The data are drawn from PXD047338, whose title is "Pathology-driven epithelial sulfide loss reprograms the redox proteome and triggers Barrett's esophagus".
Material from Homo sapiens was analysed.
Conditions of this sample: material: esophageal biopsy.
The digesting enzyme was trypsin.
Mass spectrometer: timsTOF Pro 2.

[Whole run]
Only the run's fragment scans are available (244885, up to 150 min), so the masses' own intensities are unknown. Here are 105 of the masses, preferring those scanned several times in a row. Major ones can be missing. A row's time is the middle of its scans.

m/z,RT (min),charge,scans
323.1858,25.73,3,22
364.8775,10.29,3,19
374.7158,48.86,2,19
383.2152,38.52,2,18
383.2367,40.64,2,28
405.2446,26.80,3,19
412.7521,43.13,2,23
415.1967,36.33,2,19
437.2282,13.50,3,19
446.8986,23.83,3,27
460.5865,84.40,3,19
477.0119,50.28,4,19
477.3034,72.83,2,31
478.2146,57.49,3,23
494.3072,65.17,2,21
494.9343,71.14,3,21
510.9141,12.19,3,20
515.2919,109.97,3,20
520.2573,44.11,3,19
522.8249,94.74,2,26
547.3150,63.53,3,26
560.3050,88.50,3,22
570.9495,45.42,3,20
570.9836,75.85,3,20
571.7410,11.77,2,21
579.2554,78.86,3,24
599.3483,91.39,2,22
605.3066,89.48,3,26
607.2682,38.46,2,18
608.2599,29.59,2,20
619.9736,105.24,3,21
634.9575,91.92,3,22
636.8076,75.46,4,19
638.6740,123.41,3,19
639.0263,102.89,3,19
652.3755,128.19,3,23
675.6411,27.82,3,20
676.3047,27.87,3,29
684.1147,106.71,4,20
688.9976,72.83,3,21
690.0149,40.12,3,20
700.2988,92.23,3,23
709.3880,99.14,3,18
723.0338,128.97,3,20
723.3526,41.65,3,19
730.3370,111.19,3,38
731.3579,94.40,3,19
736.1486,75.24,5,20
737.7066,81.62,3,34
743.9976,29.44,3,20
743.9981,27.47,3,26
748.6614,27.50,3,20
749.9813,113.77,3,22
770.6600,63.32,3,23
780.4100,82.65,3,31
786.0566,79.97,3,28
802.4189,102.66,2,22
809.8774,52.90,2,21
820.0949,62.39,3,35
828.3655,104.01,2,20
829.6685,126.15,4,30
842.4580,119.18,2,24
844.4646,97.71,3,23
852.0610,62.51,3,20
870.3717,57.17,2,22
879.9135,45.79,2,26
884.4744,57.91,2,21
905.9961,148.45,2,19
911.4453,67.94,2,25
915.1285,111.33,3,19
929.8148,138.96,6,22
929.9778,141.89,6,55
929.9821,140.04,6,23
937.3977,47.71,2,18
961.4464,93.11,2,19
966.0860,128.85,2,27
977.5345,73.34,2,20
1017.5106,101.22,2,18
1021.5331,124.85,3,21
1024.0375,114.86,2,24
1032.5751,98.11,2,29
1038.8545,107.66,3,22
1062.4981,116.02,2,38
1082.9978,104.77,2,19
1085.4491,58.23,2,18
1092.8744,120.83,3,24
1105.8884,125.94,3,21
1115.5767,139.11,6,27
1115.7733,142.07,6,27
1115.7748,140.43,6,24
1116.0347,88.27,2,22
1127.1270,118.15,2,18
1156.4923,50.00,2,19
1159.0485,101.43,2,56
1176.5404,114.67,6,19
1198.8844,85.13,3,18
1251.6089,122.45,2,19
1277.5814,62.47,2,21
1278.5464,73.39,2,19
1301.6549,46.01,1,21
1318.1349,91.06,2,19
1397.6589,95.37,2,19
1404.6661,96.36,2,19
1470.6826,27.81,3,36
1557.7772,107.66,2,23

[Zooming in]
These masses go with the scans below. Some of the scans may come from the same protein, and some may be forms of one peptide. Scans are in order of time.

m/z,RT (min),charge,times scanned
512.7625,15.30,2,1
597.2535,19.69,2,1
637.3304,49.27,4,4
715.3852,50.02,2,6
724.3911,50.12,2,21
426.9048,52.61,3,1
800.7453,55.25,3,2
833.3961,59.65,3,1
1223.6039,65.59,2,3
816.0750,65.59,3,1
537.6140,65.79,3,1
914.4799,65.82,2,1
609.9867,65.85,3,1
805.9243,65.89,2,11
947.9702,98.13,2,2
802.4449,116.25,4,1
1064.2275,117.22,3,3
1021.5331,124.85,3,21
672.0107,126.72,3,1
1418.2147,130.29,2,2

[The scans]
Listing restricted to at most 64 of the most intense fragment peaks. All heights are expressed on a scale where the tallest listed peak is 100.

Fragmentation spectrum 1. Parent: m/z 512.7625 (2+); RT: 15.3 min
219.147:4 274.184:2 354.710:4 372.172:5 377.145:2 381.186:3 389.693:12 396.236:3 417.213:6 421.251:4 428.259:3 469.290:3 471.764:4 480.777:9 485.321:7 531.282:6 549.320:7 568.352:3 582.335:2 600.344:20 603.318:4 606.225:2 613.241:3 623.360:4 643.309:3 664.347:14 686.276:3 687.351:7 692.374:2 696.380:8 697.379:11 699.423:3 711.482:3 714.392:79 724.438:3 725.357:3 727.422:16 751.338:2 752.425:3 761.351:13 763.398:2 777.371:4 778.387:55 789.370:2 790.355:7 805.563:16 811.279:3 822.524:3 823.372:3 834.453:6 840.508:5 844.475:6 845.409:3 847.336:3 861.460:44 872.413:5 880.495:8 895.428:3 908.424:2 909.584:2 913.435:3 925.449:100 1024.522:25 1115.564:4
Peptide call: VFNDM(ox)KVR
Probability: 0.99
Labelled peaks: y2 (274.184) | y4 (549.320) | y5 (664.347) | y6 (778.387) | y6^2 (389.693) | y7 (925.449) | b6 (751.338) | y5-CH4SO (600.344) | y6-NH3 (761.351) | y6-NH3^2 (381.186) | y7-NH3 (908.424) | b5-NH3 (606.225) | a2 (219.147) | precursor (1024.522) | internal FND (377.145)

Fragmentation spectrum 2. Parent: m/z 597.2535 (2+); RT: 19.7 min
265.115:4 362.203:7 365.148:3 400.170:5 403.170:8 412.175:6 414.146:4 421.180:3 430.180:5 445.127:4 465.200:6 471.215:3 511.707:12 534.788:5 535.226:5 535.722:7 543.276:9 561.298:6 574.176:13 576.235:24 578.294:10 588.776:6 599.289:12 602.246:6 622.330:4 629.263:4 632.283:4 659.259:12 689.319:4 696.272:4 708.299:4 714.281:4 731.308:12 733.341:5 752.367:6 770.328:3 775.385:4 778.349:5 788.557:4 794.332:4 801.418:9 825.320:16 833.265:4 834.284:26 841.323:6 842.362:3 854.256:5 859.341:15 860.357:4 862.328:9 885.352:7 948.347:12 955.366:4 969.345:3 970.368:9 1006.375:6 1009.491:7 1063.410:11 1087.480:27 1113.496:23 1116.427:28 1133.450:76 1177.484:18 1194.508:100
Peptide call: unknown

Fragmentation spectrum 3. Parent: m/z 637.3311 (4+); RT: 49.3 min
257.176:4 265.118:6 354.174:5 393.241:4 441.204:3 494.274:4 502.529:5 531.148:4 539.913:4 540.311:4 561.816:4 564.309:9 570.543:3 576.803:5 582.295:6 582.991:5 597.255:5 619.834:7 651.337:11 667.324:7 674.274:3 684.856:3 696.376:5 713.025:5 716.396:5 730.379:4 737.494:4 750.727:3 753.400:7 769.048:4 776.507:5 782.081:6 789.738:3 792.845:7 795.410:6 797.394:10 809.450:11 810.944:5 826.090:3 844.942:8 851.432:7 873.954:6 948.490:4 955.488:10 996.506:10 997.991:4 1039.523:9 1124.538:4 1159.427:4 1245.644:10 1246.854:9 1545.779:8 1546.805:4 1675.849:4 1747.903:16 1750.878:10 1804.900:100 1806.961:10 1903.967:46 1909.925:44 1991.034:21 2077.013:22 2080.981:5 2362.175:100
Peptide call: AIGGGLSSVGGGSSTIKYTTTSSSSRK
Probability: 0.90
Labelled peaks: y5 (564.309) | y6 (651.337) | y11 (1245.644) | y13^2 (730.379) | y14 (1546.805) | y17 (1747.903) | y18 (1804.900) | y19 (1903.967) | y20 (1991.034) | y21^2 (1039.523) | y24^3 (769.048) | y25 (2362.175) | b21^2 (948.490) | b19-H2O (1675.849) | internal YT (265.118)

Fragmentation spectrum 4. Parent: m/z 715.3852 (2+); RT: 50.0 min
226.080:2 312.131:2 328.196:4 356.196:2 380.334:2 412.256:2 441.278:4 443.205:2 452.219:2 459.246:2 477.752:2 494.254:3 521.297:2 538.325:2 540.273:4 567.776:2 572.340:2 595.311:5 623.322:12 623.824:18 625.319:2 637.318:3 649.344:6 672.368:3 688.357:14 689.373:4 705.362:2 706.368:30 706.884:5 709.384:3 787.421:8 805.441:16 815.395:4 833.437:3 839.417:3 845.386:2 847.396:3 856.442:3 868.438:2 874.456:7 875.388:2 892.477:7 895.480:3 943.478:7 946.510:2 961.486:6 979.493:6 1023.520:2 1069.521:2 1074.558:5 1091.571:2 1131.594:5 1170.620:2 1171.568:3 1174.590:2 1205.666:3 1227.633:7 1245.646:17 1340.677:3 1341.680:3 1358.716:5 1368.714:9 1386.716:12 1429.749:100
Peptide call: not identified

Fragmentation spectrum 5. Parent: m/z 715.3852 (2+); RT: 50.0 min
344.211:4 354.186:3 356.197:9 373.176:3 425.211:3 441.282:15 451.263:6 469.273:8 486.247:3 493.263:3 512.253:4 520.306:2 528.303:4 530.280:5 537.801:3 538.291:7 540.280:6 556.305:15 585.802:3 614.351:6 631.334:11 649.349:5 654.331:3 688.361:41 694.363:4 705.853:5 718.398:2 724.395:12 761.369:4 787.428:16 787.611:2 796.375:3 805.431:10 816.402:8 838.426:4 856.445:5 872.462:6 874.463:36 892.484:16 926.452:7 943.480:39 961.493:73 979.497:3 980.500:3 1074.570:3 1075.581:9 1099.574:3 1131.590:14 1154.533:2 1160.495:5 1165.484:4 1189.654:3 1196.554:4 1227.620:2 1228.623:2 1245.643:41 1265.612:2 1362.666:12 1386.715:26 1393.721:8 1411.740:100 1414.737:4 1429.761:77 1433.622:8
Peptide call: AIGGGLSSVGGGS(-h2o)STIK
Probability: 0.30
Also possible: AIGGGLSSVGGGSS(-h2o)TIK [0.30]; AIGGGLSSVGGGSST(-h2o)IK [0.25]; something else [0.15]
Labelled peaks (top candidate): y7 (631.334) | y8 (688.361) | y9 (787.428) | y10 (874.463) | y11 (961.493) | y12 (1074.570) | y12^2 (537.801) | y13 (1131.590) | y15 (1245.643) | b5 (356.197) | b6 (469.273) | b7 (556.305) | b11 (856.445) | y11-H2O (943.480) | y14-H2O^2 (585.802) | y15-H2O (1227.620) | y15-NH3 (1228.623) | b6-H2O (451.263) | b7-H2O (538.291) | b9-H2O (724.395) | b11-H2O (838.426) | a6 (441.282) | precursor (1429.761)

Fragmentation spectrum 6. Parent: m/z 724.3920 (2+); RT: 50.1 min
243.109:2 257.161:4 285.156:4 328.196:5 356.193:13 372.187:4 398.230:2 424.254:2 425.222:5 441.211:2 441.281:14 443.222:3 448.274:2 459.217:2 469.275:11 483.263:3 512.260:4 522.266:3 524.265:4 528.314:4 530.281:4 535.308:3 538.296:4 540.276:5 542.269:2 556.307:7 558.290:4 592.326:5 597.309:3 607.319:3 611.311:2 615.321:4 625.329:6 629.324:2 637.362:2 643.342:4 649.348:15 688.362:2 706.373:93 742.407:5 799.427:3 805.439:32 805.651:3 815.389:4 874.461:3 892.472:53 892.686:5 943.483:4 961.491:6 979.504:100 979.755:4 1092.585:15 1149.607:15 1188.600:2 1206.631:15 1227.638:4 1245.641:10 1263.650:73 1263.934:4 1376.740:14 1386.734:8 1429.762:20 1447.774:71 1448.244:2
Against scan 3, the neutral mass is about 1098.53 Da lighter. Shifted by that mass: that scan's y14 to 448.274 (y4 here), y18 to 706.373 (y8 here), y19 to 805.439 (y9 here), y25 to 1263.650 (y15 here).
Peptide call: AIGGGLSSVGGGSSTIK
Probability: 0.99
Labelled peaks: y4 (448.274) | y5 (535.308) | y6 (592.326) | y7 (649.348) | y8 (706.373) | y9 (805.439) | y10 (892.472) | y11 (979.504) | y12 (1092.585) | y13 (1149.607) | y14 (1206.631) | y15 (1263.650) | y16 (1376.740) | b5 (356.193) | b6 (469.275) | b7 (556.307) | b8 (643.342) | b9 (742.407) | b10 (799.427) | y8-H2O (688.362) | y10-H2O (874.461) | y11-H2O (961.491) | y15-H2O (1245.641) | b7-H2O (538.296) | b8-H2O (625.329) | a5 (328.196) | a6 (441.281) | a7 (528.314) | precursor (1447.774) | internal IGGG (285.156)

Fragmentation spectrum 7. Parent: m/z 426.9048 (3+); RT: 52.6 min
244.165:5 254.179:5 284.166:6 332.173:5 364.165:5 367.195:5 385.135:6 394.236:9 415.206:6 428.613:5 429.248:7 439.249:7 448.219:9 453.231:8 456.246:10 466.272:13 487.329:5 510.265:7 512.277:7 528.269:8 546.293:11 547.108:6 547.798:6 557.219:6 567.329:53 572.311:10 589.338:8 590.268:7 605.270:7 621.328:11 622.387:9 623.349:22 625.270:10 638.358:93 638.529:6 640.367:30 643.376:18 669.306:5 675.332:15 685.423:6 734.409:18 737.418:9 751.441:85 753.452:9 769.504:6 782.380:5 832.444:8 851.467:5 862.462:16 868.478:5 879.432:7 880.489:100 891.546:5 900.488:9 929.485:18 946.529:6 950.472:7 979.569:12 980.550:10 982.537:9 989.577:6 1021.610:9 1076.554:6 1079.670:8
Peptide call: ALDVEIATYRK
Probability: 0.99
Labelled peaks: y3 (466.272) | y4 (567.329) | y4^2 (284.166) | y5 (638.358) | y6 (751.441) | y7 (880.489) | y8 (979.569) | y9^2 (547.798) | b5 (528.269) | y5-NH3 (621.328) | y6-NH3 (734.409) | y7-H2O (862.462) | y9-H2O (1076.554) | b5-H2O (510.265) | b6-H2O (623.349)

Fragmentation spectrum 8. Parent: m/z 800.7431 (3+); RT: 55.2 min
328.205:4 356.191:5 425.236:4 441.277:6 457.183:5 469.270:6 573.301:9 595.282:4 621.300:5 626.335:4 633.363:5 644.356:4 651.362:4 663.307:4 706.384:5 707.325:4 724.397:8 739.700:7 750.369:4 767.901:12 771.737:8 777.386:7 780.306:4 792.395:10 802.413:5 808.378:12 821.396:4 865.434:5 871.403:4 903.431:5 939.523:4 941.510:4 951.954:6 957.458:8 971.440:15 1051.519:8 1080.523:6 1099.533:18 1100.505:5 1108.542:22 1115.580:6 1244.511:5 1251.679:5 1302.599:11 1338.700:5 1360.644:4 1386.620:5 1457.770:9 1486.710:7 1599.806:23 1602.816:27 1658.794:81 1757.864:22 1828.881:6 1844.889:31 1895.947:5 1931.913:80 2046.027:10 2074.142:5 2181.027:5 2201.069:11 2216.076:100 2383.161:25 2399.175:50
Peptide call: AIGGGLSSVGGGSSTIKYTTT(-h2o)SSSSR
Probability: 0.05
Also possible: AIGGGLSSVGGGSSTIKYTTTS(-h2o)SSSR [0.05]; AIGGGLSSVGGGSSTIKYTTTSS(-h2o)SSR [0.05]; AIGGGLSSVGGGSSTIKYTTTSSS(-h2o)SR [0.05]; something else [0.80]
Labelled peaks (top candidate): y7 (707.325) | y8 (808.378) | y9 (971.440) | y10 (1099.533) | y17 (1658.794) | y18 (1757.864) | y19 (1844.889) | y20 (1931.913) | y22^2 (1051.519) | y24 (2216.076) | y24^2 (1108.542) | b5 (356.191) | b6 (469.270) | y17-NH3^2 (821.396) | y20-H2O^2 (957.458) | b9-H2O (724.397) | b17-H2O^2 (706.384)

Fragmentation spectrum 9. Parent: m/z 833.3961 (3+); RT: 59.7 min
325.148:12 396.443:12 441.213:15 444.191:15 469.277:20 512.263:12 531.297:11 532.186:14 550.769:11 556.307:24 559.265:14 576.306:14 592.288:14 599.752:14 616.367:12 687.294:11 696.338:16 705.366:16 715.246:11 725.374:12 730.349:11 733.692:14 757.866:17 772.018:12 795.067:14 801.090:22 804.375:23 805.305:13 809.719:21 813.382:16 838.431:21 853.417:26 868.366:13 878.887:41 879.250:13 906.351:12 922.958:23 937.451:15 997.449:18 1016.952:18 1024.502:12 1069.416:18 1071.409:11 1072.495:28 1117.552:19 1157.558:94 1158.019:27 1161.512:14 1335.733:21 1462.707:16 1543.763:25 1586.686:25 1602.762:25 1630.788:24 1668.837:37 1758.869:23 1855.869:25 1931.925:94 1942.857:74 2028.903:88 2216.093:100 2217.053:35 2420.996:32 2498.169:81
Peptide call: AIGGGLSSVGGGSSTIKYTTTS(ph)SSSR
Probability: 0.25
Also possible: AIGGGLSSVGGGSSTIKYTTTSS(ph)SSR [0.15]; AIGGGLSSVGGGSSTIKYTT(ph)TSSSSR [0.10]; AIGGGLSSVGGGSSTIKYTTT(ph)SSSSR [0.10]; something else [0.40]
Labelled peaks (top candidate): y7 (805.305) | y8 (906.351) | y9 (1069.416) | y17^2 (878.887) | y19 (1942.857) | y24^3 (772.018) | y25^3 (809.719) | b6 (469.277) | b7 (556.307) | y20-H3PO4 (1931.925) | b11-H2O (838.431) | precursor (2498.169)

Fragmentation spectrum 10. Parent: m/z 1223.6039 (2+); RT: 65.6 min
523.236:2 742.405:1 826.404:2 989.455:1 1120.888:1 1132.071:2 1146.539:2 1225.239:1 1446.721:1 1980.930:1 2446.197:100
Peptide call: AIGGGLSSVGGGSSTIK(fo)YTTTSSSSR
Probability: 0.20
Also possible: AIGGGLSSVGGGSST(fo)IKYTTTSSSSR [0.10]; AIGGGLSSVGGGSS(fo)TIKYTTTSSSSR [0.10]; something else [0.60]
Labelled peaks (top candidate): y8 (826.404) | y9 (989.455) | y13 (1446.721) | b9 (742.405) | precursor (2446.197)

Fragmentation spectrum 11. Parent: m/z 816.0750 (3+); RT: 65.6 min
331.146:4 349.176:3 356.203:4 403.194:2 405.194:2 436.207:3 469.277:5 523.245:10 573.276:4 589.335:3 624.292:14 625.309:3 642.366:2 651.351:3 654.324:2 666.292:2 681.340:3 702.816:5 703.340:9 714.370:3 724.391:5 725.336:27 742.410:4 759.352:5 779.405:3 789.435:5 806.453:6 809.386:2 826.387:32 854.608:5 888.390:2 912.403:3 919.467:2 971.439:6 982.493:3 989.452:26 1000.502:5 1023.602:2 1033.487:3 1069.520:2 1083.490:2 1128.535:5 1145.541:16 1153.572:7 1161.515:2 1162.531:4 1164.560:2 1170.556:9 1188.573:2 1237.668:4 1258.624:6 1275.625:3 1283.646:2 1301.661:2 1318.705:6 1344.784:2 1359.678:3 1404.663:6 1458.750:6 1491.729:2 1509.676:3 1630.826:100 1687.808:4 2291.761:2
Peptide call: AIGGGLSSVGGGSSTIK(fo)YTTTSSSSR
Probability: 0.40
Also possible: something else [0.60]
Labelled peaks: y4 (436.207) | y5 (523.245) | y6 (624.292) | y7 (725.336) | y8 (826.387) | y9 (989.452) | y10 (1145.541) | y10^2 (573.276) | y11 (1258.624) | y12 (1359.678) | b6 (469.277) | b9 (742.410) | b13 (1000.502) | b15 (1188.573) | b16 (1301.661) | y9-H2O (971.439) | b9-H2O (724.391) | b13-H2O (982.493) | b14-H2O (1069.520) | b15-H2O (1170.556) | b16-H2O (1283.646)

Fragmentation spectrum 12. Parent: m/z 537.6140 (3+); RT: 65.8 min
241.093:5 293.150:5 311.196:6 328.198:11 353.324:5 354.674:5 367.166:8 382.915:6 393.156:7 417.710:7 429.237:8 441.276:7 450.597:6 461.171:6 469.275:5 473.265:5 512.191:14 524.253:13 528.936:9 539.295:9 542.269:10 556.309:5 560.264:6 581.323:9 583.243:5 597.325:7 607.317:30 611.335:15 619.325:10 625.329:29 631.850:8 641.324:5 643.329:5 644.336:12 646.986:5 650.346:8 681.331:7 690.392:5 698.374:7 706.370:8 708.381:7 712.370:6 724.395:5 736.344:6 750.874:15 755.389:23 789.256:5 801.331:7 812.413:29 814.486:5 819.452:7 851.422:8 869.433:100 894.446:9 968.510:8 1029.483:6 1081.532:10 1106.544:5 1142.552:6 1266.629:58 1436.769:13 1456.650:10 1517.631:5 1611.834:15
Relative to scan 6, this peptide measures about 163.05 Da heavier. Shared peaks include that scan's b6, b7 and b8. Moved by the same mass: that scan's y4 to 611.335 (y5 here), y5 to 698.374 (y6 here), y6 to 755.389 (y7 here), y7 to 812.413 (y8 here), y8 to 869.433 (y9 here).
Peptide call: AIGGGLSSVGGGSSTIKY
Probability: 0.90
Labelled peaks: y5 (611.335) | y6 (698.374) | y7 (755.389) | y8 (812.413) | y9 (869.433) | y10 (968.510) | y12 (1142.552) | b6 (469.275) | b7 (556.309) | b8 (643.329) | y2-NH3 (293.150) | y9-H2O (851.422) | y13-H2O^2 (619.325) | b8-H2O (625.329) | b9-H2O (724.395) | b17-H2O^2 (706.370)

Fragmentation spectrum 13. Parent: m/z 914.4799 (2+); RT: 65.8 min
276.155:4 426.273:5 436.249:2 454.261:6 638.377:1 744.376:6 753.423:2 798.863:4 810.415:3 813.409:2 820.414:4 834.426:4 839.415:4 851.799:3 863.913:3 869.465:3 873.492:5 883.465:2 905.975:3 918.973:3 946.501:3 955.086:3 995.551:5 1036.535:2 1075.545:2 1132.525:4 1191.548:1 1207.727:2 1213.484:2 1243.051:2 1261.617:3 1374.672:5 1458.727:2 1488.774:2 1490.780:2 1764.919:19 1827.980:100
Peptide call: SGPVILADEIKNPAM(ox)EK
Probability: 0.90
Labelled peaks: y2 (276.155) | y8 (946.501) | y9 (1075.545) | y11 (1261.617) | y12 (1374.672) | b5 (454.261) | b7 (638.377) | b8 (753.423) | b10 (995.551) | b5-H2O (436.249) | a5 (426.273) | precursor-NH3^2 (905.975)

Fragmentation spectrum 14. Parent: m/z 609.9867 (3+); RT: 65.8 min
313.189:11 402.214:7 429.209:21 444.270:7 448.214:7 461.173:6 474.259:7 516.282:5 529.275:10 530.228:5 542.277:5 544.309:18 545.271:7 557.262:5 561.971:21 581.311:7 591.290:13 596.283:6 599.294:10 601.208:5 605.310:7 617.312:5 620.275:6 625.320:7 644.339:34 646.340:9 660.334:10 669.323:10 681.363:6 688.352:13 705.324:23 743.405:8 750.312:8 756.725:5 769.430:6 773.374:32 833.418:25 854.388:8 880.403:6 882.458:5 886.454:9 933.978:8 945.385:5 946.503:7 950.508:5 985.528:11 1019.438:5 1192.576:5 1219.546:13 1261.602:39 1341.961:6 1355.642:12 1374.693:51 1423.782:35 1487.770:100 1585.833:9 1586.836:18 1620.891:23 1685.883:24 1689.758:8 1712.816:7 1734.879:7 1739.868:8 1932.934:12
The same neutral mass as scan 13, at another charge and at about the same time. Recurring here: that scan's y8, y11 and y12.
Peptide call: SGPVILADEIKNPAM(ox)EK
Probability: 0.99
Labelled peaks: y6 (705.324) | y7 (833.418) | y8 (946.503) | y11 (1261.602) | y12 (1374.693) | y13 (1487.770) | y14 (1586.836) | y15^3 (561.971) | b9 (882.458) | y9-H2O^2 (529.275) | y13-CH4SO (1423.782)

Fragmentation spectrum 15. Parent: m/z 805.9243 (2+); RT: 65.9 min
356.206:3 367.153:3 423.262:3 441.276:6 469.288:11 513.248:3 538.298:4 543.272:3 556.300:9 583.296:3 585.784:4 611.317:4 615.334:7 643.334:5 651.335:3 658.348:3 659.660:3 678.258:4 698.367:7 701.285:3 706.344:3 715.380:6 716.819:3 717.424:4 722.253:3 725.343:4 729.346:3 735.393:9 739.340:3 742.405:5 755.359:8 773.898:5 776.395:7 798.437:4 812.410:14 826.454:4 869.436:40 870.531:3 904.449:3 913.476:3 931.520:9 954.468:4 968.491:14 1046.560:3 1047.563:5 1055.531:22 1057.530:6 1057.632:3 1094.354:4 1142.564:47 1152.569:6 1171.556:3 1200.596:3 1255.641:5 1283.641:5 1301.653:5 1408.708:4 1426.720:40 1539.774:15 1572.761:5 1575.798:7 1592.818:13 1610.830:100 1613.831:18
Same neutral mass as scan 12, at another charge and at about the same time. Shared peaks include scan 12's b7, b8, y6, y8, y9, y10 and y12.
Peptide call: AIGGGLSSVGGGSSTIKY
Probability: 0.99
Labelled peaks: y3 (423.262) | y6 (698.367) | y8 (812.410) | y9 (869.436) | y10 (968.491) | y11 (1055.531) | y12 (1142.564) | y13 (1255.641) | y16 (1426.720) | y17 (1539.774) | b7 (556.300) | b8 (643.334) | b9 (742.405) | b12 (913.476) | b16 (1301.653) | b17^2 (715.380) | y16-H2O (1408.708) | b7-H2O (538.298) | b16-H2O (1283.641) | precursor (1610.830)

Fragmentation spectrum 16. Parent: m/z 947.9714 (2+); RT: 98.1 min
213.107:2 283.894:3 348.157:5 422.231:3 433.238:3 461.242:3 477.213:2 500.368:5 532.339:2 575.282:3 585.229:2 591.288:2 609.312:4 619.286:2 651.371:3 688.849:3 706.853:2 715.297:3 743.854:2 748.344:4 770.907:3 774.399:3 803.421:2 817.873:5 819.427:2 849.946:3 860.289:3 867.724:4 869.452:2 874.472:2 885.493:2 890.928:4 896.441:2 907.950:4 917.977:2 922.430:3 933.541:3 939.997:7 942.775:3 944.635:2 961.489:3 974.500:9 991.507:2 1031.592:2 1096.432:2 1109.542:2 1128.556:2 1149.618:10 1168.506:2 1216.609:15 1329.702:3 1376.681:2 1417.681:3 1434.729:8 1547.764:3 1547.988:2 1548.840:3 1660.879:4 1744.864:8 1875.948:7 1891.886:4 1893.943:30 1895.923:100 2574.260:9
Peptide call: M(ox)SLIFANQTEEDILVR
Probability: 0.90
Labelled peaks: y8 (974.500) | y10 (1216.609) | y12 (1434.729) | y13^2 (774.399) | y14 (1660.879) | y15^2 (874.472) | b3 (348.157) | b4 (461.242) | y12-NH3 (1417.681)

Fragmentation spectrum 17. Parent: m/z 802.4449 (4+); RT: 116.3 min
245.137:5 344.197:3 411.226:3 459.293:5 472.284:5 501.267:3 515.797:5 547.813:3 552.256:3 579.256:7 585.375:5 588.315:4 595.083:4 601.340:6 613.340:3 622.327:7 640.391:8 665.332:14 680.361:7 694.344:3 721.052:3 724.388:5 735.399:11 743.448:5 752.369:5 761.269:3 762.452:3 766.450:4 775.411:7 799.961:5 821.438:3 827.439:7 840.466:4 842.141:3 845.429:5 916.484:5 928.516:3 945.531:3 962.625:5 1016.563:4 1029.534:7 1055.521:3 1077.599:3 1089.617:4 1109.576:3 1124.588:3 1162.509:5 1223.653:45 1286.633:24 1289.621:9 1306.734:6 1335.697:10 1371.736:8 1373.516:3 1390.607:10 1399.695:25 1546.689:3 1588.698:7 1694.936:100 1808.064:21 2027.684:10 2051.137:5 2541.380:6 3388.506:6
Peptide call: LKEFM(ox)PPGLQELIPFVKPAPIEQEPSKK
Probability: 0.90
Labelled peaks: y4 (459.293) | y7 (845.429) | y11 (1223.653) | y15 (1694.936) | y16 (1808.064) | y19^2 (1089.617) | b5 (665.332) | b9 (1029.534) | b11 (1286.633) | b16^2 (928.516) | y7-H2O (827.439) | y10-NH3 (1109.576) | y18-H2O^2 (1016.563) | b4-NH3 (501.267) | internal PFV (344.197)

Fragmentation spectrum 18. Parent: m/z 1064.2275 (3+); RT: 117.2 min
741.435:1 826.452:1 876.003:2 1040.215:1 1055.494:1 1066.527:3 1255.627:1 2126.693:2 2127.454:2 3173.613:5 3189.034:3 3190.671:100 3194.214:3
Peptide call: KNIILEEGKEILVGDVGQTVDDPYATFVK
Probability: 0.60
Also possible: something else [0.40]
Labelled peaks: y9 (1055.494) | y11 (1255.627) | b15^2 (826.452) | b16^2 (876.003) | precursor (3190.671)

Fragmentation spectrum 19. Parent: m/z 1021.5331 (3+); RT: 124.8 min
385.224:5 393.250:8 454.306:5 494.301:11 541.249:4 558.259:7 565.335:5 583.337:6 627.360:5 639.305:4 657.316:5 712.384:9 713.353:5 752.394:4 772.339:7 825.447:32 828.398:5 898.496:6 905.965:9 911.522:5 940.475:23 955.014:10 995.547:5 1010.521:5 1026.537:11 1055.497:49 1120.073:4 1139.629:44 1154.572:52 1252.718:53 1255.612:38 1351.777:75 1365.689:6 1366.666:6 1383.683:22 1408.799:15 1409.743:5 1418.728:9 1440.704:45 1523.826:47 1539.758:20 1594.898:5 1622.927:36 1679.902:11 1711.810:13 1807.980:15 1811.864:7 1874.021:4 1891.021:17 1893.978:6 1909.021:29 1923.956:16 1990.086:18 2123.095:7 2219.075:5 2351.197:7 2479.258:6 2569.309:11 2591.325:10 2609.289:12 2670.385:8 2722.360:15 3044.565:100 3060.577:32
Peptide call: NIILEEGKEILVGDVGQTVDDPYATFVK
Probability: 0.99
Labelled peaks: y3 (393.250) | y4 (494.301) | y5 (565.335) | y7 (825.447) | y8 (940.475) | y9 (1055.497) | y10 (1154.572) | y11 (1255.612) | y12 (1383.683) | y13 (1440.704) | y14 (1539.758) | y16 (1711.810) | y18 (1923.956) | y22 (2351.197) | y24 (2609.289) | y25 (2722.360) | b4 (454.306) | b5 (583.337) | b6 (712.384) | b9 (1026.537) | b10 (1139.629) | b11 (1252.718) | b12 (1351.777) | b13 (1408.799) | b14 (1523.826) | b15 (1622.927) | b16 (1679.902) | b17 (1807.980) | b18 (1909.021) | b18^2 (955.014) | b20 (2123.095) | b24 (2569.309) | b25 (2670.385) | y12-H2O (1365.689) | y12-NH3 (1366.666) | y19-NH3^2 (1010.521) | y24-H2O (2591.325) | y26-NH3^2 (1409.743) | b7-NH3 (752.394) | b18-H2O (1891.021) | b19-H2O (1990.086) | b19-H2O^2 (995.547) | a15 (1594.898)

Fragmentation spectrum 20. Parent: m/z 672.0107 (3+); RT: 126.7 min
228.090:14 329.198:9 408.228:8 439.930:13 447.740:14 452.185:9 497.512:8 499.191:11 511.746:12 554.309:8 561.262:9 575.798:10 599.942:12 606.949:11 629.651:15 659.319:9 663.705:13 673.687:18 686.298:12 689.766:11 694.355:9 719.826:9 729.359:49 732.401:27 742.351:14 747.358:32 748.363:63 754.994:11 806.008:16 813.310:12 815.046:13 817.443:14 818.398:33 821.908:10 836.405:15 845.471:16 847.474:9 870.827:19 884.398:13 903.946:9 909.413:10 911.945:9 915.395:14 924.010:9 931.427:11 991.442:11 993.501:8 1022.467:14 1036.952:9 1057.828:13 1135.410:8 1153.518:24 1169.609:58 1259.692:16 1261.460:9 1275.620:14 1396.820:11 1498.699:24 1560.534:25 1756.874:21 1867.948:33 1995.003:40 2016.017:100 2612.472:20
Peptide call: KEDLVFIFWAPESAPLK, carrying an aluminium ion in place of three protons (+23.958 Da) at an undetermined site
Probability: 0.40
Also possible: something else [0.60]
Labelled peaks: y8 (836.405) | y9^2 (511.746) | y15 (1756.874) | b6 (732.401) | b7 (845.471) | b16 (1867.948) | y7-H2O (747.358) | y8-H2O (818.398)

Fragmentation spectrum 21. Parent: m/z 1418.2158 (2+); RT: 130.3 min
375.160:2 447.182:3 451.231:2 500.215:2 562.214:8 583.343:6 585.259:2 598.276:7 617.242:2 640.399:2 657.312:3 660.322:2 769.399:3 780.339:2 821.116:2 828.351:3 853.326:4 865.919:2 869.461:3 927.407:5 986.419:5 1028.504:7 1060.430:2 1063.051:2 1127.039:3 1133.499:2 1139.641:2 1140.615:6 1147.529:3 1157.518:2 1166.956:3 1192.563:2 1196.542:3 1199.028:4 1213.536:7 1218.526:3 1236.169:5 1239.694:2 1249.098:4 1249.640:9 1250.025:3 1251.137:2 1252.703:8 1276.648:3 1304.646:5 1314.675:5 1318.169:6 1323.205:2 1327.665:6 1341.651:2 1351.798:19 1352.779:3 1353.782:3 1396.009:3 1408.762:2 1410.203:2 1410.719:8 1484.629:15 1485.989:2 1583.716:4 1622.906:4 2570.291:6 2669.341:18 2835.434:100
Against scan 19, the neutral mass is about 227.16 Da lighter. The peaks in common include scan 19's b5, b10, b11, b12 and b15. Moved by the same mass: scan 19's y7 to 598.276 (y5 here), y9 to 828.351 (y7 here), y10 to 927.407 (y8 here), y13 to 1213.536 (y11 here), y16 to 1484.629 (y14 here).
Peptide call: NIILEEGKEILVGDVGQTVDDPYATF
Probability: 0.90
Labelled peaks: y5 (598.276) | y7 (828.351) | y8 (927.407) | y11 (1213.536) | y14 (1484.629) | y15 (1583.716) | y21^2 (1127.039) | y24^2 (1304.646) | b5 (583.343) | b7 (769.399) | b10 (1139.641) | b11 (1252.703) | b12 (1351.798) | b15 (1622.906) | b23^2 (1249.640) | b24-NH3^2 (1276.648) | precursor (2835.434)

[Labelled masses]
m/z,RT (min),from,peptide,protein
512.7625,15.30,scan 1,VFNDM(ox)KVR,CFL1 (or a close relative)
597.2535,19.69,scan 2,unassigned,-
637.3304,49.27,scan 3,AIGGGLSSVGGGSSTIKYTTTSSSSRK,"KRT6A (or a close relative), a contaminant"
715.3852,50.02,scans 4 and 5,AIGGGLSSVGGGS(-h2o)STIK (site uncertain),"KRT6A (or a close relative), a contaminant"
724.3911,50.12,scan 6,AIGGGLSSVGGGSSTIK,"KRT6A (or a close relative), a contaminant"
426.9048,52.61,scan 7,ALDVEIATYRK,"KRT6A (or a close relative), a contaminant"
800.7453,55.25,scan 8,AIGGGLSSVGGGSSTIKYTTT(-h2o)SSSSR (only a guess),"KRT6A (or a close relative), a contaminant, if the peptide is right"
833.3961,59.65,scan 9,AIGGGLSSVGGGSSTIKYTTTS(ph)SSSR (only a guess),"KRT6A (or a close relative), a contaminant, if the peptide is right"
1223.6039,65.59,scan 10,AIGGGLSSVGGGSSTIK(fo)YTTTSSSSR (only a guess),"KRT6A (or a close relative), a contaminant, if the peptide is right"
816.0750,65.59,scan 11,AIGGGLSSVGGGSSTIK(fo)YTTTSSSSR (only a guess),"KRT6A (or a close relative), a contaminant, if the peptide is right"
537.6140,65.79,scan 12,AIGGGLSSVGGGSSTIKY,"KRT6A (or a close relative), a contaminant"
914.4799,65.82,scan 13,SGPVILADEIKNPAM(ox)EK,ARFIP1
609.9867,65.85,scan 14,SGPVILADEIKNPAM(ox)EK,ARFIP1
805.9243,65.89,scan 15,AIGGGLSSVGGGSSTIKY,"KRT6A (or a close relative), a contaminant"
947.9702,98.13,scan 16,M(ox)SLIFANQTEEDILVR,CYB5R2
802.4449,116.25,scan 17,LKEFM(ox)PPGLQELIPFVKPAPIEQEPSKK,SARS1
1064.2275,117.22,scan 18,KNIILEEGKEILVGDVGQTVDDPYATFVK (uncertain),"CFL1, if the peptide is right"
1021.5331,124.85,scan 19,NIILEEGKEILVGDVGQTVDDPYATFVK,CFL1
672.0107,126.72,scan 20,"KEDLVFIFWAPESAPLK and an aluminium ion in place of three protons (+23.958 Da), position not fixed by the fragments (only a guess)","CFL1 (or a close relative), if the peptide is right"
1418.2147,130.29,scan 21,NIILEEGKEILVGDVGQTVDDPYATF,CFL1

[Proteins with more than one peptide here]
- Scans 1, 19 and 21: 3 peptides of Cofilin-1 (CFL1, P23528). These scans cover residues 14-21 and 46-73 of its 166 residues. 1 of the peptides could also come from a close relative. Scans 18 and 20 may belong here too.
- Scans 3, 5, 6, 7, 12 and 15: 4 peptides of Keratin, type II cytoskeletal 6A (KRT6A, P02538), a common contaminant. These scans cover residues 457-467 and 534-560 of its 564 residues. Each could also come from a close relative. Scans 8, 9, 10 and 11 may belong here too.